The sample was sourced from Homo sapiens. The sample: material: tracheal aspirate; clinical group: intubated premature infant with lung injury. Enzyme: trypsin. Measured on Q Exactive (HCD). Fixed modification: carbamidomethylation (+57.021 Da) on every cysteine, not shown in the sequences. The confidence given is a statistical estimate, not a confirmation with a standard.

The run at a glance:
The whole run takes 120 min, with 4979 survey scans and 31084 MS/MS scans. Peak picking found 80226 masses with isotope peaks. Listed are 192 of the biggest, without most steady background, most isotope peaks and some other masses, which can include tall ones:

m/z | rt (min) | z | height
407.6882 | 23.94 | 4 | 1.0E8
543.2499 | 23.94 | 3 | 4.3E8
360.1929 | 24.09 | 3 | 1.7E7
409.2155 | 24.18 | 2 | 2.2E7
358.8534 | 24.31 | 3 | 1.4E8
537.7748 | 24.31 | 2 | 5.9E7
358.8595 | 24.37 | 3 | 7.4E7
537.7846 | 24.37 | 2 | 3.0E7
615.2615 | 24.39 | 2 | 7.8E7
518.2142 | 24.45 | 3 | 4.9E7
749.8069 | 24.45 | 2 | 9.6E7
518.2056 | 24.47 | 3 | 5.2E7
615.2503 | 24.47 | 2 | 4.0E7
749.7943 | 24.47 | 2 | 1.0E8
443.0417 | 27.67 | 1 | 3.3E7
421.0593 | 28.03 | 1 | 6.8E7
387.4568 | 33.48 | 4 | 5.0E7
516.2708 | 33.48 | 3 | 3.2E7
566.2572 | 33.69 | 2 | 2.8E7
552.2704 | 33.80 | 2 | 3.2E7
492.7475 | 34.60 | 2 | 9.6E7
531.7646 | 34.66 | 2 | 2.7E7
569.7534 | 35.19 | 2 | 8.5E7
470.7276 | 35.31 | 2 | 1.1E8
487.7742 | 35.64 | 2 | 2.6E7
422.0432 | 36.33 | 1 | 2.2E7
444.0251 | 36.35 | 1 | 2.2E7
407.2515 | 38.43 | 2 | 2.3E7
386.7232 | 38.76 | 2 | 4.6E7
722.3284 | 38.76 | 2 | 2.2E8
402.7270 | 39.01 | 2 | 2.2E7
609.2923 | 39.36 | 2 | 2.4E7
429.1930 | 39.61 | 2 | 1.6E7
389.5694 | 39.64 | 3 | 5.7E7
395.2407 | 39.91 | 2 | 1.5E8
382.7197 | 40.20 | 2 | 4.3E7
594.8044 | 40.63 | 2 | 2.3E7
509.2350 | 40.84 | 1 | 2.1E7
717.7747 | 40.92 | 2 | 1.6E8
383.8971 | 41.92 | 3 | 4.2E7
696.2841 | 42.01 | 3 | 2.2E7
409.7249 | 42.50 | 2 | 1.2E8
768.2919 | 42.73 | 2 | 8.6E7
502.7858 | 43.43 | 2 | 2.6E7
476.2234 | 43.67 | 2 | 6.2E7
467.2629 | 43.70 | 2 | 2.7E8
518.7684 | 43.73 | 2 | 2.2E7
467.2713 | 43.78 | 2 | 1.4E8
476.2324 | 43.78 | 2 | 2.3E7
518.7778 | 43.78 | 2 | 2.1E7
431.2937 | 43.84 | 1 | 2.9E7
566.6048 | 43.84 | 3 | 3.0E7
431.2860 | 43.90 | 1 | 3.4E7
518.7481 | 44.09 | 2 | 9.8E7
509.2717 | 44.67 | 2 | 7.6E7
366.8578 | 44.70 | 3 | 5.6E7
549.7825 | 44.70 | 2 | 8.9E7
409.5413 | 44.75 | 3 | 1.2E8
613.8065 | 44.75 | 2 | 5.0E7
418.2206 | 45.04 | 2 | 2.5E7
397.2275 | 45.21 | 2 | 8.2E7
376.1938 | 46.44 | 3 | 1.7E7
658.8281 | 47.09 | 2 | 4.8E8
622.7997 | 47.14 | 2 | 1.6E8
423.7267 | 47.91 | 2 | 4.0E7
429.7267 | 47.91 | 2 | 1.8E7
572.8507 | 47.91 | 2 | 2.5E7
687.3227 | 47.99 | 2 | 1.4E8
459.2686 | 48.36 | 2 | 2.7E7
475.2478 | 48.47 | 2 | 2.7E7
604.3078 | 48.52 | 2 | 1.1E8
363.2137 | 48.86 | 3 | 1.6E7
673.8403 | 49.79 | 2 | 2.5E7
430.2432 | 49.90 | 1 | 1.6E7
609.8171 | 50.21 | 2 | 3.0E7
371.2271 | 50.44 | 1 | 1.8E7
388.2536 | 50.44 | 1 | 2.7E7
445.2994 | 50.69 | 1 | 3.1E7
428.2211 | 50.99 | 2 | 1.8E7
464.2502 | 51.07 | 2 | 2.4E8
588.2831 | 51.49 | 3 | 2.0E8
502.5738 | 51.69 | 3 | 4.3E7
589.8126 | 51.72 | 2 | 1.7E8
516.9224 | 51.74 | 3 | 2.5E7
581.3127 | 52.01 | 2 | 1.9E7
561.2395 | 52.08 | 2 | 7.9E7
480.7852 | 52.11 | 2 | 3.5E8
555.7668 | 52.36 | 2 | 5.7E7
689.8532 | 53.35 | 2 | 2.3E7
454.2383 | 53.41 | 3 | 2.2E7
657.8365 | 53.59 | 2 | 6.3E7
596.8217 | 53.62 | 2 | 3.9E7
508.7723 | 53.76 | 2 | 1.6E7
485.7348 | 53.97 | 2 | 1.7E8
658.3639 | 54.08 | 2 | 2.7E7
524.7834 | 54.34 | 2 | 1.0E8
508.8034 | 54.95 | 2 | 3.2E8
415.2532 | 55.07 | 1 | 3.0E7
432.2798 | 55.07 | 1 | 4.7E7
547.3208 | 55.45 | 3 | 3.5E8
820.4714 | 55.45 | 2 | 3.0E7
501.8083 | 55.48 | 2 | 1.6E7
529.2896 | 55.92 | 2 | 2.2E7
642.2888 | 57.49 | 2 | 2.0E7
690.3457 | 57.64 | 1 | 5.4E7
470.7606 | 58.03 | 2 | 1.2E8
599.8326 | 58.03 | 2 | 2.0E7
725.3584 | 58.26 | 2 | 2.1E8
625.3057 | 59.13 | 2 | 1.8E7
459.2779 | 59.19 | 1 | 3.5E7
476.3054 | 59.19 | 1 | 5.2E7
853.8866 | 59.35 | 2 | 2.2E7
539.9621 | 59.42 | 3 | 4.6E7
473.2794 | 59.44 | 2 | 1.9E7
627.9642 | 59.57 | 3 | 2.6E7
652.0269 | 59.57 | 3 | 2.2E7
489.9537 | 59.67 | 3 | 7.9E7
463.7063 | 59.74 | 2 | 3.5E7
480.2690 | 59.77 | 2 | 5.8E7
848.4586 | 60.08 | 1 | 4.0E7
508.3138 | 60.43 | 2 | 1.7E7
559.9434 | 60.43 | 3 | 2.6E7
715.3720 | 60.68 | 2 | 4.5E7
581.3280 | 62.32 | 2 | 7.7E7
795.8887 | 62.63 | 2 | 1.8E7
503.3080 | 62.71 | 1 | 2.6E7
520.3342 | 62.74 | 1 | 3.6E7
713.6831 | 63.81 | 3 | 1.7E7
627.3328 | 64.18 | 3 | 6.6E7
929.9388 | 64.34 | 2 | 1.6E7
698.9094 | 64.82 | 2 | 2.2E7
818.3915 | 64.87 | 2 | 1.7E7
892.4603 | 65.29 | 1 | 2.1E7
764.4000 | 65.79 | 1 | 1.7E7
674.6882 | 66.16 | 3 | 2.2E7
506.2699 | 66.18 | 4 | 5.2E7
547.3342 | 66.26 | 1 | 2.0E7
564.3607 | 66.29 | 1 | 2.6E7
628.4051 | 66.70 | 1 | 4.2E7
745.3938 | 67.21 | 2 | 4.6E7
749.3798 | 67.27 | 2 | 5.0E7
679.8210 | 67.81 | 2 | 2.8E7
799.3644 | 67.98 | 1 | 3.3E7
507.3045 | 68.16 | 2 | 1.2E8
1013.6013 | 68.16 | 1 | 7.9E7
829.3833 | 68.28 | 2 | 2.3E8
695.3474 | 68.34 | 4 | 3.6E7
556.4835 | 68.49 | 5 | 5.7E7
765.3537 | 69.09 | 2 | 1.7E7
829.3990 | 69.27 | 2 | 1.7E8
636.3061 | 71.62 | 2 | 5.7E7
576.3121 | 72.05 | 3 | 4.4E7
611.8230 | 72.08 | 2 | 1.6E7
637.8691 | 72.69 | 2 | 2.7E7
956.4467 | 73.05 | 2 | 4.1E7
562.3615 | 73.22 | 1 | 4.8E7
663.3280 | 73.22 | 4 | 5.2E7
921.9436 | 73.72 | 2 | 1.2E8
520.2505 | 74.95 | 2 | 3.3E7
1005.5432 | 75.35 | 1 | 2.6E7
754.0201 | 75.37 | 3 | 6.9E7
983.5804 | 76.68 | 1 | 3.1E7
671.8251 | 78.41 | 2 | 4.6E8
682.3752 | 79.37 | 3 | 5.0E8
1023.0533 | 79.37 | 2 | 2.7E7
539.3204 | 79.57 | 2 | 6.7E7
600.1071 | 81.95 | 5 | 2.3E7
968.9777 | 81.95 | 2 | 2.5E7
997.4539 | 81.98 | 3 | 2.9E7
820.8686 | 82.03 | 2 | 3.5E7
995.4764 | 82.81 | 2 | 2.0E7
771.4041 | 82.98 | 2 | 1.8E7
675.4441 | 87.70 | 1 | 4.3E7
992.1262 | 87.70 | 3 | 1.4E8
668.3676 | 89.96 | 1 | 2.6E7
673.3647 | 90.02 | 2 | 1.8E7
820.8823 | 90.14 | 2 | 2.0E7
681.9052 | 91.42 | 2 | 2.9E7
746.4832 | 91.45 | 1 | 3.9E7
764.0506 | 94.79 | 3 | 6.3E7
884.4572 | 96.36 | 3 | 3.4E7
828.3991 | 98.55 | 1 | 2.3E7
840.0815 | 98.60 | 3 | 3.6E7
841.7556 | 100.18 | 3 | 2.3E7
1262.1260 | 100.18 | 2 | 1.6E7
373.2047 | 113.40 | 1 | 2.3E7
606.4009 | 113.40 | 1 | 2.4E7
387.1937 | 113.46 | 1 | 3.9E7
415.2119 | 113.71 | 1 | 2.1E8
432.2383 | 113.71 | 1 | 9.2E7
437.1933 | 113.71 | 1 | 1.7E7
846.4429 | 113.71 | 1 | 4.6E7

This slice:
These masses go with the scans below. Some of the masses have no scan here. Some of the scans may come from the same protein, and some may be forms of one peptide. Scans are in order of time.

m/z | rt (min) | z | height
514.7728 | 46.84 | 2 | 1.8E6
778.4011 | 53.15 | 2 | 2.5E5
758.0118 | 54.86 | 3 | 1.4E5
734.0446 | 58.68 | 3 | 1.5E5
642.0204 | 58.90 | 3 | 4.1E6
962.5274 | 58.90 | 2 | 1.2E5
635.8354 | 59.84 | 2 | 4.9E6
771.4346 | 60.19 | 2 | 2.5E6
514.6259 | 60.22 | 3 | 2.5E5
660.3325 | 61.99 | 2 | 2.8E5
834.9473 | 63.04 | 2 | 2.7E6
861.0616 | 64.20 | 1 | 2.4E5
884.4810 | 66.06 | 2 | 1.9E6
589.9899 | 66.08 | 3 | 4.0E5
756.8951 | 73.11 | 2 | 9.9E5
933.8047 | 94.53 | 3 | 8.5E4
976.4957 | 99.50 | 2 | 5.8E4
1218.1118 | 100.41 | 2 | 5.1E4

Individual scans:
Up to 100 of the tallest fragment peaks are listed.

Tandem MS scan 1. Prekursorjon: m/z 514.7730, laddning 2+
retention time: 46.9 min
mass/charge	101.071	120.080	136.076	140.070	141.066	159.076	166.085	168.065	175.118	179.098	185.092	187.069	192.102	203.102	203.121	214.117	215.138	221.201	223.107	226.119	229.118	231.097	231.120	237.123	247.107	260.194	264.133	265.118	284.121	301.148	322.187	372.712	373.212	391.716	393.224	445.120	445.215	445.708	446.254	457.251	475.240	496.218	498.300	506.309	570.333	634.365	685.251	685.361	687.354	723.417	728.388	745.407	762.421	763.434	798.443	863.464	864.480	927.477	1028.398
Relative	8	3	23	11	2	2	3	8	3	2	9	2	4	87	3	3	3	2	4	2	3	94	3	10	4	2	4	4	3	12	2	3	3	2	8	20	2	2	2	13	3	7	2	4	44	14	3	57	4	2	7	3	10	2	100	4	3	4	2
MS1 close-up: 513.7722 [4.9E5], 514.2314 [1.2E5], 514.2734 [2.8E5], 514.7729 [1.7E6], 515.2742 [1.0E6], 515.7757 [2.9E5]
Peptide: TELDLRPQG (prob. 0.99)
Annotation:
imm(Q) 101.071
y2-NH3 187.069
a2 203.102
internal PQ 226.119
internal LD 229.118
b2 231.097
y3-NH3 284.121
y3 301.148
y4 457.251
internal LDLR 498.300
y5 570.333
y6 685.361
b6 728.388
y7 798.443
y8 927.477

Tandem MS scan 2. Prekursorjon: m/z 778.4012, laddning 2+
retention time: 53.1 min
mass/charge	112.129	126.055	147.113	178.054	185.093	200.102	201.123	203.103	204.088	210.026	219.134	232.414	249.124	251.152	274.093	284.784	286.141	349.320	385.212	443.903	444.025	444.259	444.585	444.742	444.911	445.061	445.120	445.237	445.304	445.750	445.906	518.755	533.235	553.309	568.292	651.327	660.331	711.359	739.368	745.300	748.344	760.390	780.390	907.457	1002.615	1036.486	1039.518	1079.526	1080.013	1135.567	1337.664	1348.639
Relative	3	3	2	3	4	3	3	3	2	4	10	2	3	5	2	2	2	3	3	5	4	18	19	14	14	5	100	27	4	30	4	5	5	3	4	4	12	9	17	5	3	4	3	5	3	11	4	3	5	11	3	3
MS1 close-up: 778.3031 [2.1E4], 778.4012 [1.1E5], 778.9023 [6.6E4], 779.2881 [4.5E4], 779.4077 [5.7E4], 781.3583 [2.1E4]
Peptide: REPAVGEPAEVTTTV (prob. 0.85)
Annotation:
y2-H2O 201.123
y2 219.134
b10++ 518.755
b5 553.309
b11++ 568.292
b13-H2O++ 660.331
b14-NH3++ 711.359
b7 739.368
b9 907.457
b10 1036.486
b11 1135.567
b13 1337.664

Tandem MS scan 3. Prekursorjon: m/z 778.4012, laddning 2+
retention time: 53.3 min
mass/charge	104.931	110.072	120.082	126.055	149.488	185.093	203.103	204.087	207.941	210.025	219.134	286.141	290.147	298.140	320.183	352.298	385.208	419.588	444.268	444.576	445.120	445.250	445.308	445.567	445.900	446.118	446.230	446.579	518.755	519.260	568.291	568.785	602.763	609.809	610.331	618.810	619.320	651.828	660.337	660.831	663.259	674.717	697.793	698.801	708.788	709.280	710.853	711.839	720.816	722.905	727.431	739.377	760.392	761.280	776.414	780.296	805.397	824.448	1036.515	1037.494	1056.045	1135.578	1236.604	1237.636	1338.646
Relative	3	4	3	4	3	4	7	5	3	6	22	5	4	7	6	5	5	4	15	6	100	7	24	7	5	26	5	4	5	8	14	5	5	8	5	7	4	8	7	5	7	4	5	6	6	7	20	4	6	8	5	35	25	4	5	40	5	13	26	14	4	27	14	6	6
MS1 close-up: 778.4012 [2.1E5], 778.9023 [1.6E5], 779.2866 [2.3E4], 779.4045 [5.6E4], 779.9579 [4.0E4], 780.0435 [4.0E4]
The same precursor as scan 2 and at about the same time. Recurring here: that scan's b7, b10++, b11, b11++ and y2.
Peptide: REPAVGEPAEVTTTV (prob. 0.75)
Annotation:
y2 219.134
internal VGE 286.141
internal EPA 298.140
y3 320.183
b10++ 518.755
b11++ 568.291
b12-H2O++ 609.809
b6 610.331
b12++ 618.810
b13-H2O++ 660.337
b13-NH3++ 660.831
b14-H2O++ 710.853
b7 739.377
b10 1036.515
b11 1135.578
b12 1236.604

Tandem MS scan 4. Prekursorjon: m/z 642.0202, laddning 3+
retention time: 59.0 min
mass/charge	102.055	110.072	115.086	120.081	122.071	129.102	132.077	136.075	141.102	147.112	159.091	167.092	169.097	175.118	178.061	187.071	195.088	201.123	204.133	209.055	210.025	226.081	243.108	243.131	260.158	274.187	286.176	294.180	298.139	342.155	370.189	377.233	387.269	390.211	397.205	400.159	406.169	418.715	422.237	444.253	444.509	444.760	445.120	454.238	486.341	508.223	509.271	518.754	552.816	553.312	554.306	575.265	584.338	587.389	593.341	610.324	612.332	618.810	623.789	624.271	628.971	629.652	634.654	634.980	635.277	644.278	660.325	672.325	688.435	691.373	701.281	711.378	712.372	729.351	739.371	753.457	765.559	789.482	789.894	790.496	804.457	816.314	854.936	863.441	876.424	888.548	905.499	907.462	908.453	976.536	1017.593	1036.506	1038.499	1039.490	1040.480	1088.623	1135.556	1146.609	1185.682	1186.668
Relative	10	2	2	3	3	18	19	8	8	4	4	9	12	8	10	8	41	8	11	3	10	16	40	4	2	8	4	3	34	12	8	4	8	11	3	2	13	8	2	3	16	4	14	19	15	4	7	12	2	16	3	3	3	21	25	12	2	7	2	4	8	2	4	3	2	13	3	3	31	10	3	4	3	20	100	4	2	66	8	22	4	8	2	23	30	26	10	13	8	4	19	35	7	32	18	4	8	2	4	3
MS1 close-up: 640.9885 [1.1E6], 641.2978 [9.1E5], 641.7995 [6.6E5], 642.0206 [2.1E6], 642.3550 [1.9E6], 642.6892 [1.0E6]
Compared with scan 2, the neutral mass is about 368.25 Da heavier. The peaks in common include that scan's b5, b7, b9, b10, b10++ and b11. Moved by the same mass: scan 2's y2 to 587.389 (y5 here).
Peptide: REPAVGEPAEVTTTVLVR (prob. 0.99)
Annotation:
imm(E) 102.055
internal PA-CO 141.102
internal PA 169.097
y1 175.118
internal GE 187.071
internal VT 201.123
y2 274.187
internal EPA 298.139
b7++ 370.189
y3 387.269
internal EPAV 397.205
b8++ 418.715
b4 454.238
y4 486.341
b10++ 518.754
b5 553.312
y11-H2O++ 584.338
y5 587.389
y11++ 593.341
b6 610.324
b12++ 618.810
b13-H2O++ 660.325
y6 688.435
a7 711.378
b7 739.371
y7 789.482
y8 888.548
b9 907.462
y9 1017.593
b10 1036.506
y10 1088.623
b11 1135.556
y11 1185.682
Likely also present: GHFTEEDKATITSLWGK (3+, m/z 640.65): y1 147.112, b2 195.088, y2 204.133, b3 342.155, y3 390.211, y6 691.373, y7 804.457, b7 816.314, y9 976.536

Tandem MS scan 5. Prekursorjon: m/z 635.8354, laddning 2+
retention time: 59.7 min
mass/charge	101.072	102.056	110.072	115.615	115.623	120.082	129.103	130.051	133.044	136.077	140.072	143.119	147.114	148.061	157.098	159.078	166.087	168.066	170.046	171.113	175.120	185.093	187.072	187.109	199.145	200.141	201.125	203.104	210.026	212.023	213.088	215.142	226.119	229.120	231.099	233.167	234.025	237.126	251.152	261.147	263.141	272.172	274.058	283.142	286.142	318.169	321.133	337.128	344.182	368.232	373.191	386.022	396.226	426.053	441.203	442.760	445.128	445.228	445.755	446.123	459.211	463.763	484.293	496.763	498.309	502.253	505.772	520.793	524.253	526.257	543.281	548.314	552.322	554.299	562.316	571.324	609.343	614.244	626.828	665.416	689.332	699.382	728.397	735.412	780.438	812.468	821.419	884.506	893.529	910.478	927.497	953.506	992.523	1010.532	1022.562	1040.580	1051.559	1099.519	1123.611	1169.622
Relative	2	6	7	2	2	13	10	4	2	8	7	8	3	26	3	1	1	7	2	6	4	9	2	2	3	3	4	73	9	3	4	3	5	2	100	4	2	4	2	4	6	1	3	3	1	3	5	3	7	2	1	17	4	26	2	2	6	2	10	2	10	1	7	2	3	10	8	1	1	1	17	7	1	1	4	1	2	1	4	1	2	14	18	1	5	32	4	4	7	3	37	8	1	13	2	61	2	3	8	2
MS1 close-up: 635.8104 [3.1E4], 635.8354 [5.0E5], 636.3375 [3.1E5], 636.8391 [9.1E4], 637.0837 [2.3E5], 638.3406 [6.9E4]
Against scan 1, this peptide measures about 242.12 Da heavier. Shared peaks include scan 1's b2 and b6. Moved by the same mass: scan 1's y3 to 543.281 (y5 here), y4 to 699.382 (y6 here), y5 to 812.468 (y7 here), y6 to 927.497 (y8 here), y7 to 1040.580 (y9 here).
Peptide: TELDLRPQGLE (prob. 0.99)
Annotation:
imm(Q) 101.072
imm(E) 102.056
y1-H2O 130.051
internal GL-CO 143.119
y1 148.061
internal GL 171.113
internal LD-CO 201.125
a2 203.104
b2-H2O 213.088
internal PQ 226.119
internal LD 229.120
b2 231.099
y2 261.147
internal PQG 283.142
y3 318.169
b3 344.182
internal PQGL 396.226
b4-H2O 441.203
b4 459.211
b9-H2O++ 496.763
internal LDLR 498.309
b9++ 505.772
y9++ 520.793
y5-NH3 526.257
y5 543.281
b10++ 562.316
precursor-H2O++ 626.828
y6 699.382
b6 728.397
y7 812.468
y8-NH3 910.478
y8 927.497
b8 953.506
b9-H2O 992.523
b9 1010.532
y9-H2O 1022.562
y9 1040.580
b10 1123.611
y10 1169.622

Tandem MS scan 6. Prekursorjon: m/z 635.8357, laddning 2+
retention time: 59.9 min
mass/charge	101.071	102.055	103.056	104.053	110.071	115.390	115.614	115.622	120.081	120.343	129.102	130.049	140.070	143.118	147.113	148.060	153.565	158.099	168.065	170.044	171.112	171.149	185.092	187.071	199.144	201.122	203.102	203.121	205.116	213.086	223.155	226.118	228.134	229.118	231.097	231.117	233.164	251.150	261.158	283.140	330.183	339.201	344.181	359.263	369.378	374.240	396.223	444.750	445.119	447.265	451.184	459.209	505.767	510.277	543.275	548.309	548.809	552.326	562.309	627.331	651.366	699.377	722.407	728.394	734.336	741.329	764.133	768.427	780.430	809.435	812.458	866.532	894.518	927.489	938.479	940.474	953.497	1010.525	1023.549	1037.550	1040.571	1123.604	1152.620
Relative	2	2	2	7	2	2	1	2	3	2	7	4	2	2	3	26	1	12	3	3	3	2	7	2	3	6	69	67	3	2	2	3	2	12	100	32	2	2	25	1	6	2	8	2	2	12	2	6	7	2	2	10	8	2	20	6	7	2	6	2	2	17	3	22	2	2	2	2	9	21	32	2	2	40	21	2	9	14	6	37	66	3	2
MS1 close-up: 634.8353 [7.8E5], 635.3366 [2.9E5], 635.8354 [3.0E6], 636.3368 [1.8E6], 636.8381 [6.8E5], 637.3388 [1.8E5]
Same precursor as scan 5 and at about the same time. The peaks in common include that scan's b10, b10++, y1, y5, y6, y7, y8 and y9.
Peptide: TELDLRPQGLE (prob. 0.99)
Annotation:
imm(Q) 101.071
imm(E) 102.055
y1-H2O 130.049
internal GL-CO 143.118
y1 148.060
internal GL 171.112
internal LD-CO 201.122
a2 203.102
b2-H2O 213.086
internal PQ 226.118
internal LD 229.118
b2 231.097
internal PQG 283.140
b3 344.181
internal PQGL 396.223
b4 459.209
b9++ 505.767
y5 543.275
b10++ 562.309
y6 699.377
b6 728.394
y7 812.458
y8 927.489
b8 953.497
b9 1010.525
y9-NH3 1023.549
y9 1040.571
b10 1123.604

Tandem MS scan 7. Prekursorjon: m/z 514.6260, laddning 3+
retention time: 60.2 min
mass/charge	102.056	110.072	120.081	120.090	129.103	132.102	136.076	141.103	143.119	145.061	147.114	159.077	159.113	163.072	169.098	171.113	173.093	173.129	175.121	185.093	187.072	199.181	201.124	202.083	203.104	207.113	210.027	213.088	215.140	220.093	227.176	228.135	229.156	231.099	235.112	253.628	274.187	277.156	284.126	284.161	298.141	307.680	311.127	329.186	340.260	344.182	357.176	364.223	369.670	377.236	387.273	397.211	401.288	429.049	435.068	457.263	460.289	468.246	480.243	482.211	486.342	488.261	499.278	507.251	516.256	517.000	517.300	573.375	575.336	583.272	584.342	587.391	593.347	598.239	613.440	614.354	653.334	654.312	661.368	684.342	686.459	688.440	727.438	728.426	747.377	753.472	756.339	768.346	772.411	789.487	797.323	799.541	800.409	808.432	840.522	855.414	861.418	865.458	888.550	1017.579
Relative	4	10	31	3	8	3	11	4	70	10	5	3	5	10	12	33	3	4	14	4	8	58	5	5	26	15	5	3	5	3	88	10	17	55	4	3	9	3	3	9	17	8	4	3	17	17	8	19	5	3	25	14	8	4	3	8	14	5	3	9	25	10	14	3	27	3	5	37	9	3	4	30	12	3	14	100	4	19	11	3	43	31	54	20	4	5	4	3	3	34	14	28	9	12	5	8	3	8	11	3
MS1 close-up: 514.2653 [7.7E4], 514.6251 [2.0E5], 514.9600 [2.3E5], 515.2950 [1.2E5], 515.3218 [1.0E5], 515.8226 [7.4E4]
Relative to scan 4, this peptide measures about 382.18 Da lighter. The peaks in common include that scan's y2, y3, y4, y5, y6, y7, y8 and y11++. Shifted by that mass: scan 4's b6 to 228.135 (b3 here), b10 to 654.312 (b7 here).
Peptide: AVGEPAEVTTTVLVR (prob. 0.99)
Annotation:
imm(E) 102.056
a2 143.119
b2 171.113
y1 175.121
b3 228.135
y2 274.187
internal GEP 284.126
internal EPA 298.141
b4 357.176
y3 387.273
internal PAEV 397.211
y4 486.342
b6-H2O 507.251
y11-H2O++ 584.342
y5 587.391
y11++ 593.347
b7 654.312
y6 688.440
y7 789.487
y8 888.550

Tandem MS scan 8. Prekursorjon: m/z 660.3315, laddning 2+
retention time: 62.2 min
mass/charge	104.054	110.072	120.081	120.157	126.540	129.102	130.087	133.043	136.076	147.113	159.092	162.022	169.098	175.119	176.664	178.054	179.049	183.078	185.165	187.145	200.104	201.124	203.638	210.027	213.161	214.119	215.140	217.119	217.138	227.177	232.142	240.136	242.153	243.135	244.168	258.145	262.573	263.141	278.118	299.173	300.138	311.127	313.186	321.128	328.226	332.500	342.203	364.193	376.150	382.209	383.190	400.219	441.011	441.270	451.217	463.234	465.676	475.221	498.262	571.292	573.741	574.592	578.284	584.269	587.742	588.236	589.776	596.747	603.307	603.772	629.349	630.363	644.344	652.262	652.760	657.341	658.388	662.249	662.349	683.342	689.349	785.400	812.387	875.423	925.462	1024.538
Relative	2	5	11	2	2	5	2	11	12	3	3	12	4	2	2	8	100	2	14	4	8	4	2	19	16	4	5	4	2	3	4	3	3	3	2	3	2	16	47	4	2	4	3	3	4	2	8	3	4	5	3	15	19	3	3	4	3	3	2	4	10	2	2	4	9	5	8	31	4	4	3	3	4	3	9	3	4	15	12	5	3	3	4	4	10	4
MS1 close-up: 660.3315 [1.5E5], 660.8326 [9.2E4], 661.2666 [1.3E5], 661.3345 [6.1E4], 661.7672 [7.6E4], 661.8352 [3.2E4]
Peptide: VLEVDTQGTVVC (prob. 0.99)
Annotation:
imm(C(cam)) 133.043
y1 179.049
a2 185.165
b2 213.161
internal GTV-H2O 240.136
internal GTV 258.145
y2 278.118
b3 342.203
b4 441.270
a6 629.349
b6 657.341
b7 785.400
b9-H2O 925.462
b10-H2O 1024.538

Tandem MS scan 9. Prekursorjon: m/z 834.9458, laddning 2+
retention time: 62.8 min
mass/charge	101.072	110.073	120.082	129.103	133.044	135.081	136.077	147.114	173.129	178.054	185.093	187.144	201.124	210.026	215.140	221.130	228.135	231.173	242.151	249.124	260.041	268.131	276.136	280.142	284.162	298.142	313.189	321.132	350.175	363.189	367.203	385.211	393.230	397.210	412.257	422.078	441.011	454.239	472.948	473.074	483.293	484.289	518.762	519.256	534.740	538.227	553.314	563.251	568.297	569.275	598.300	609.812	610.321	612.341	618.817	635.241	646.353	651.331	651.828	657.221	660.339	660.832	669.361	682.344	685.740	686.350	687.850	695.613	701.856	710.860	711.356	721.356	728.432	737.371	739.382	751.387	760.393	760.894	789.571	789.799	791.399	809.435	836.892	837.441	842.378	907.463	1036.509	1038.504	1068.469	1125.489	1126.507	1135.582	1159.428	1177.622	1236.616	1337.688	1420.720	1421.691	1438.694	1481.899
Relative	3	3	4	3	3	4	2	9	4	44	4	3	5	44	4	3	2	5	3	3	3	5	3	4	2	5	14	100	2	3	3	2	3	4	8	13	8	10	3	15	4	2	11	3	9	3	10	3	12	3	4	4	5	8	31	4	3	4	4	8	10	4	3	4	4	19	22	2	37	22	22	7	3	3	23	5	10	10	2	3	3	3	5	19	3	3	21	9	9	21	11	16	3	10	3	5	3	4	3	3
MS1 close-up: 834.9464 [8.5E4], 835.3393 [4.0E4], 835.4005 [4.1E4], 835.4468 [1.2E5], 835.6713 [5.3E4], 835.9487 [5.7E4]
Relative to scan 2, this peptide measures about 113.09 Da heavier. Shared peaks include scan 2's b5, b7, b9, b10, b10++, b11, b11++ and b13.
Peptide: REPAVGEPAEVTTTVL (prob. 0.99)
Annotation:
internal AVG 228.135
y2 231.173
internal EPA 298.142
internal EPAV 397.210
b4 454.239
b10++ 518.762
b5 553.314
b11++ 568.297
b12-H2O++ 609.812
b6 610.321
b12++ 618.817
b13-H2O++ 660.339
b13-NH3++ 660.832
b14-H2O++ 710.860
b14-NH3++ 711.356
b7-H2O 721.356
b7 739.382
b15-H2O++ 760.393
b15-NH3++ 760.894
b9 907.463
b10 1036.509
b11 1135.582
b12 1236.616
b13 1337.688
b14-H2O 1420.720
b14-NH3 1421.691
b14 1438.694

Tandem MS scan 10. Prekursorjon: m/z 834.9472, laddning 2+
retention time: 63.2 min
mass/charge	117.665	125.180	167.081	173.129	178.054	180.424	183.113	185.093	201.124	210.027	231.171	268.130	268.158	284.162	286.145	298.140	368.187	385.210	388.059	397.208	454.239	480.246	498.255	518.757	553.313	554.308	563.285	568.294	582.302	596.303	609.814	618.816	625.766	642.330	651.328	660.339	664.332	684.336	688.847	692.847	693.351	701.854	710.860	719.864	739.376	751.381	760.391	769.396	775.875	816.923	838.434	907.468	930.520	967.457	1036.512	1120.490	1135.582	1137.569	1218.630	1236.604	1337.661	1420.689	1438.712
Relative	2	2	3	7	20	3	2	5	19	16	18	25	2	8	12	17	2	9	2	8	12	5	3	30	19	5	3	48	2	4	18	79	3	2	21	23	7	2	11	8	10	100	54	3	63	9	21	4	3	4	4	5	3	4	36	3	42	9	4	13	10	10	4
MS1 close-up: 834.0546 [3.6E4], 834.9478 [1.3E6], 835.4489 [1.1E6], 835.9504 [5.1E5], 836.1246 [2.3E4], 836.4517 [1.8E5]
Same precursor as scan 9 and at about the same time. The peaks in common include scan 9's b10++, b11, b11++, b12, b12++, b13, b14 and y2.
Peptide: REPAVGEPAEVTTTVL (prob. 0.99)
Annotation:
internal VT-CO 173.129
internal VT-H2O 183.113
internal VT 201.124
y2 231.171
internal EPA 298.140
internal EPAV 397.208
b4 454.239
internal PAEVT 498.255
b10++ 518.757
b5 553.313
b11++ 568.294
b12-H2O++ 609.814
b12++ 618.816
b13-H2O++ 660.339
b14-H2O++ 710.860
b14++ 719.864
b7 739.376
b15-H2O++ 760.391
b15++ 769.396
b9 907.468
y9 930.520
b10 1036.512
b11 1135.582
b12-H2O 1218.630
b12 1236.604
b13 1337.661
b14-H2O 1420.689
b14 1438.712

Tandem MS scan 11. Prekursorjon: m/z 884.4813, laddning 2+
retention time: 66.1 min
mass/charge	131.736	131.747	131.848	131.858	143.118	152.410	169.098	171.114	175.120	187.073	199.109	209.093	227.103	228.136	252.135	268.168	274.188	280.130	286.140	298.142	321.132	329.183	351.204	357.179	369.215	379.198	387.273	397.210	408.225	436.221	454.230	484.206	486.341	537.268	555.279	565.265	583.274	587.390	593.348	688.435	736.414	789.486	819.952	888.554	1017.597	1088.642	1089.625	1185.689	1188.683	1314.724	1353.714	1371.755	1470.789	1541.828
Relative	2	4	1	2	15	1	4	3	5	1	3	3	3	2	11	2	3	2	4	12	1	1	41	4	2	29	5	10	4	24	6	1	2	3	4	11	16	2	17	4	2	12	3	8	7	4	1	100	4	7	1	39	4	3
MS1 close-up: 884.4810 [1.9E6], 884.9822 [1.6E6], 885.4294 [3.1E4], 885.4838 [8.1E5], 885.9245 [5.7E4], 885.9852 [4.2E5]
Against scan 4, the neutral mass is about 156.09 Da lighter. Shared peaks include scan 4's y5, y6, y7, y8, y9, y10, y11 and y11++. Moved by the same mass: that scan's b4 to 298.142 (b3 here), b6 to 454.230 (b5 here), b7 to 583.274 (b6 here).
Peptide: EPAVGEPAEVTTTVLVR (prob. 0.99)
Annotation:
internal AV-CO 143.118
internal PA 169.098
internal AV 171.114
y1 175.120
internal GE 187.073
a2 199.109
b2-H2O 209.093
b2 227.103
internal AVG 228.136
internal PAV 268.168
y2 274.188
b3-H2O 280.130
internal VGE 286.140
b3 298.142
internal AVGE 357.179
a4 369.215
b4-H2O 379.198
y3 387.273
b4 397.210
b5-H2O 436.221
b5 454.230
y4 486.341
a6 555.279
b6-H2O 565.265
b6 583.274
y5 587.390
y11++ 593.348
y6 688.435
y7 789.486
y16++ 819.952
y8 888.554
y9 1017.597
y10 1088.642
y11 1185.689
y12 1314.724
y13 1371.755

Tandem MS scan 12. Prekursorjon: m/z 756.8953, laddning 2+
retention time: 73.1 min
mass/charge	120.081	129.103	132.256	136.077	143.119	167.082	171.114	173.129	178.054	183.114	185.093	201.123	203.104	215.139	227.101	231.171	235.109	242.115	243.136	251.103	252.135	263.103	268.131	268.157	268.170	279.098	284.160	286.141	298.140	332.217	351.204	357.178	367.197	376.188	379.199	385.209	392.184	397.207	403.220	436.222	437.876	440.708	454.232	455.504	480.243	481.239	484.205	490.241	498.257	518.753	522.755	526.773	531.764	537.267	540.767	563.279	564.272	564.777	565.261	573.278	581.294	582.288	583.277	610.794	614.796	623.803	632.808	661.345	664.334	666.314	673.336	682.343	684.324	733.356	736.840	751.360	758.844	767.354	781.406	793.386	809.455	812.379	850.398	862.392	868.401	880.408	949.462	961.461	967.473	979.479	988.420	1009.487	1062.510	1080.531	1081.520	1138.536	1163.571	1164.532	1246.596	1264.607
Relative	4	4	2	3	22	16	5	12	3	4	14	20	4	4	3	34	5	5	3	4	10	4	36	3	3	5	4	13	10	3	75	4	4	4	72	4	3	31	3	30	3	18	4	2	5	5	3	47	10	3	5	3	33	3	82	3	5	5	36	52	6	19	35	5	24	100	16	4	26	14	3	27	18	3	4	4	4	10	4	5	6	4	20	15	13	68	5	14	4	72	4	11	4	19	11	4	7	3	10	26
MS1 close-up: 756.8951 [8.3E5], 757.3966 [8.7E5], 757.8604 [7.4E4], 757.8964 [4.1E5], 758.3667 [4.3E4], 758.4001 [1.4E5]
Relative to scan 9, this peptide measures about 156.10 Da lighter. Recurring here: scan 9's y2. Moved by the same mass: scan 9's b4 to 298.140 (b3 here), b5 to 397.207 (b4 here), b6 to 454.232 (b5 here), b7 to 583.277 (b6 here), b9 to 751.360 (b8 here).
Peptide: EPAVGEPAEVTTTVL (prob. 0.99)
Annotation:
b2 227.101
y2 231.171
internal VGE-H2O 268.131
internal VGE 286.141
b3 298.140
y3 332.217
internal AVGE 357.178
b4-H2O 379.199
b4 397.207
internal VTTT 403.220
b5-H2O 436.222
b5 454.232
internal PAEVT 498.257
b6-H2O 565.261
b6 583.277
b8-H2O 733.356
b8 751.360
b9-H2O 862.392
b9 880.408
b10-H2O 961.461
b10 979.479
b11-H2O 1062.510
b11 1080.531
b12-H2O 1163.571
b13-H2O 1264.607

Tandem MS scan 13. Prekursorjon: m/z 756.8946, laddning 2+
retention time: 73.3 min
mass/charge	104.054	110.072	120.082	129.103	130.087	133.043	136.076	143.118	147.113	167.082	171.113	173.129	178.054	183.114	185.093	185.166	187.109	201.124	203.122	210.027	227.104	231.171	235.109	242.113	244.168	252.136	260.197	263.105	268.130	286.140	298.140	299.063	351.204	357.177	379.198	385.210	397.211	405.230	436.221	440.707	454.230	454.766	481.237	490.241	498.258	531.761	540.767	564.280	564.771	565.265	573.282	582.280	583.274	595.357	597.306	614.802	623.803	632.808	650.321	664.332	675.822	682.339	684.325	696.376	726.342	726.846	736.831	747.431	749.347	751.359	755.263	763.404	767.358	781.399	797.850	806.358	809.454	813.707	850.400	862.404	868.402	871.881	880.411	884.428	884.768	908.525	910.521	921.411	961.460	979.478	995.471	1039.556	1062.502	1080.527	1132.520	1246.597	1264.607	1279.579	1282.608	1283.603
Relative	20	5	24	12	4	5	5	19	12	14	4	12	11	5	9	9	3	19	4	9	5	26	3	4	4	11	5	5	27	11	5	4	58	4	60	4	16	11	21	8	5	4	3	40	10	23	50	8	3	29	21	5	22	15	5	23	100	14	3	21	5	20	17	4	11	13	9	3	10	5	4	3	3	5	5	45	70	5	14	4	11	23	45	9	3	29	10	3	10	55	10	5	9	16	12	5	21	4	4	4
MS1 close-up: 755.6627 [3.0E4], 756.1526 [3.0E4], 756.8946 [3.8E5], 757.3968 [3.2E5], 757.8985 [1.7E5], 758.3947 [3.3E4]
The same precursor as scan 12 and at about the same time. The peaks in common include scan 12's b4, b5, b6, b8, b9, b10, b11 and y2.
Peptide: EPAVGEPAEVTTTVL (prob. 0.99)
Annotation:
b2 227.104
y2 231.171
internal VGE-H2O 268.130
internal VGE 286.140
b3 298.140
internal AVGE 357.177
b4-H2O 379.198
b4 397.211
b5-H2O 436.221
b5 454.230
internal PAEVT 498.258
b6-H2O 565.265
b6 583.274
b8 751.359
b9-H2O 862.404
b9 880.411
b10-H2O 961.460
b10 979.478
b11-H2O 1062.502
b11 1080.527
b13-H2O 1264.607
b13 1282.608
b13 M+1 1283.603

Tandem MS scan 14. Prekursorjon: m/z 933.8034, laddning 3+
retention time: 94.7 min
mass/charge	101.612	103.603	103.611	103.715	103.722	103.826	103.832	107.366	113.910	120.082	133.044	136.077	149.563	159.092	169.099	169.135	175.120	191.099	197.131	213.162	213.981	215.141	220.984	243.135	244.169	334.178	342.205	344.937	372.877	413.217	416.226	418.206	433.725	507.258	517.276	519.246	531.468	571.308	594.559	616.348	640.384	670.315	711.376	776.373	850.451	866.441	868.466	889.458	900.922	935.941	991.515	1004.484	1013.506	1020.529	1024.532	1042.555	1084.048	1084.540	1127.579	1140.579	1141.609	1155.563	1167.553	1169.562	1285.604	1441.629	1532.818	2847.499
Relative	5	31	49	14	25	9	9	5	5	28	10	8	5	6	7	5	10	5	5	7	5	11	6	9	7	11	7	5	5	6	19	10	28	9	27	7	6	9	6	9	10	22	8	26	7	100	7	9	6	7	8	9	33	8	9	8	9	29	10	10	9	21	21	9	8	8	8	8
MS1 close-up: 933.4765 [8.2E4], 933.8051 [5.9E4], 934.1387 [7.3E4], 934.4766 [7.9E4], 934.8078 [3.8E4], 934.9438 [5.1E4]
Peptide: VLEVDTQGTVVCSLDGLFPVSEAQVH (prob. 0.90)
Annotation:
imm(F) 120.082
imm(C(cam)) 133.044
b2 213.162
b3 342.205
y8++ 433.725
y9++ 507.258
y6 670.315
y8 866.441
y9 1013.506
b10-H2O 1024.532
b10 1042.555
b11 1141.609
y24-NH3++ 1285.604

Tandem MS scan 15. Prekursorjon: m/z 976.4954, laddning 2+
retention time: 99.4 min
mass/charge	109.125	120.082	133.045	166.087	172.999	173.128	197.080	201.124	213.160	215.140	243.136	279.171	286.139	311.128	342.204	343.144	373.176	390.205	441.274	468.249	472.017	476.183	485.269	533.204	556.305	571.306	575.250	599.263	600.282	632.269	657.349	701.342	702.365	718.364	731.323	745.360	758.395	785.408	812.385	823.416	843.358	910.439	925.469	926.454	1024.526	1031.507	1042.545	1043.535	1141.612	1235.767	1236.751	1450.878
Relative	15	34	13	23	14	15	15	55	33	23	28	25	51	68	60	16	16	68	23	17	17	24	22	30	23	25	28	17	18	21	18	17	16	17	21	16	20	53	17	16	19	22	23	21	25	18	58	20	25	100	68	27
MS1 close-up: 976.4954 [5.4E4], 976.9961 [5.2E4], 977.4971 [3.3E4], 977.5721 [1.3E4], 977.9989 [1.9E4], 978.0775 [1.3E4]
Against scan 8, the neutral mass is about 632.33 Da heavier. Recurring here: scan 8's b2, b3, b4, b6 and b7. Moved by the same mass: scan 8's y2 to 910.439 (y8 here).
Peptide: VLEVDTQGTVVCSLDGLF (prob. 0.99)
Annotation:
imm(F) 120.082
imm(C(cam)) 133.045
y1 166.087
b2 213.160
y2 279.171
internal LDG 286.139
b3 342.204
internal SLDG 373.176
b4 441.274
internal CSLD 476.183
b5 556.305
b6 657.349
b7 785.408
y8 910.439
b9-H2O 925.469
b9-NH3 926.454
b10-H2O 1024.526
b10 1042.545
b11 1141.612

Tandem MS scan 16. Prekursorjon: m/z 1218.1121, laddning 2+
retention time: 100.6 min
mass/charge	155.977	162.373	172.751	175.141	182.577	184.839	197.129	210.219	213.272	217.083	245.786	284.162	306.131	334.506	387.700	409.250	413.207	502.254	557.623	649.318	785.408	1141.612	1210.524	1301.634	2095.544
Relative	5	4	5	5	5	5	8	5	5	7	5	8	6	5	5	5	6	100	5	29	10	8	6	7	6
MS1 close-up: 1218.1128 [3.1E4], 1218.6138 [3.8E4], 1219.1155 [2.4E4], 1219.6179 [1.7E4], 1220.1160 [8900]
Relative to scan 14, this peptide measures about 364.18 Da lighter. Shared peaks include that scan's b11. Shifted by that mass: scan 14's y6 to 306.131 (y3 here), y8 to 502.254 (y5 here), y9 to 649.318 (y6 here).
Peptide: VLEVDTQGTVVCSLDGLFPVSEA (prob. 0.90)
Annotation:
internal PV 197.129
internal DT 217.083
internal PVS 284.162
y3 306.131
internal PVSE 413.207
y5 502.254
y6 649.318
b7 785.408
b11 1141.612
b12 1301.634

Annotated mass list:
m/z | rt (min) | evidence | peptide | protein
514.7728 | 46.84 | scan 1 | TELDLRPQG | ICAM1
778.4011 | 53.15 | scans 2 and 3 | REPAVGEPAEVTTTV | ICAM1
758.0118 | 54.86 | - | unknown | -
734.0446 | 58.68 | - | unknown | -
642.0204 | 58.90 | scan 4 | REPAVGEPAEVTTTVLVR | ICAM1
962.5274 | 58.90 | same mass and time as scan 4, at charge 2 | REPAVGEPAEVTTTVLVR | ICAM1
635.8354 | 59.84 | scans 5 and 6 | TELDLRPQGLE | ICAM1
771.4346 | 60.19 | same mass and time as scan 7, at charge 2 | AVGEPAEVTTTVLVR | ICAM1
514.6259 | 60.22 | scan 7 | AVGEPAEVTTTVLVR | ICAM1
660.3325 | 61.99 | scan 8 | VLEVDTQGTVVC | ICAM1
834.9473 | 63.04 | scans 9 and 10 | REPAVGEPAEVTTTVL | ICAM1
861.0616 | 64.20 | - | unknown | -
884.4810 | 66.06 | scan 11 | EPAVGEPAEVTTTVLVR | ICAM1
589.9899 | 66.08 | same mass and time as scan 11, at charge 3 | EPAVGEPAEVTTTVLVR | ICAM1
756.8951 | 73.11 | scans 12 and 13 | EPAVGEPAEVTTTVL | ICAM1
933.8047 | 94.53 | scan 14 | VLEVDTQGTVVCSLDGLFPVSEAQVH | ICAM1
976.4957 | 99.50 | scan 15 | VLEVDTQGTVVCSLDGLF | ICAM1
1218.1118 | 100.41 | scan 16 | VLEVDTQGTVVCSLDGLFPVSEA | ICAM1

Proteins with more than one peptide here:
- Scans 1, 2, 4, 5, 6, 7, 8, 9, 10, 11, 12, 13, 14, 15 and 16: 12 peptides of Intercellular adhesion molecule 1 (ICAM1, P05362). These scans cover residues 159-176, 188-198 and 226-251 of its 532 residues. Scan 3 may belong here too.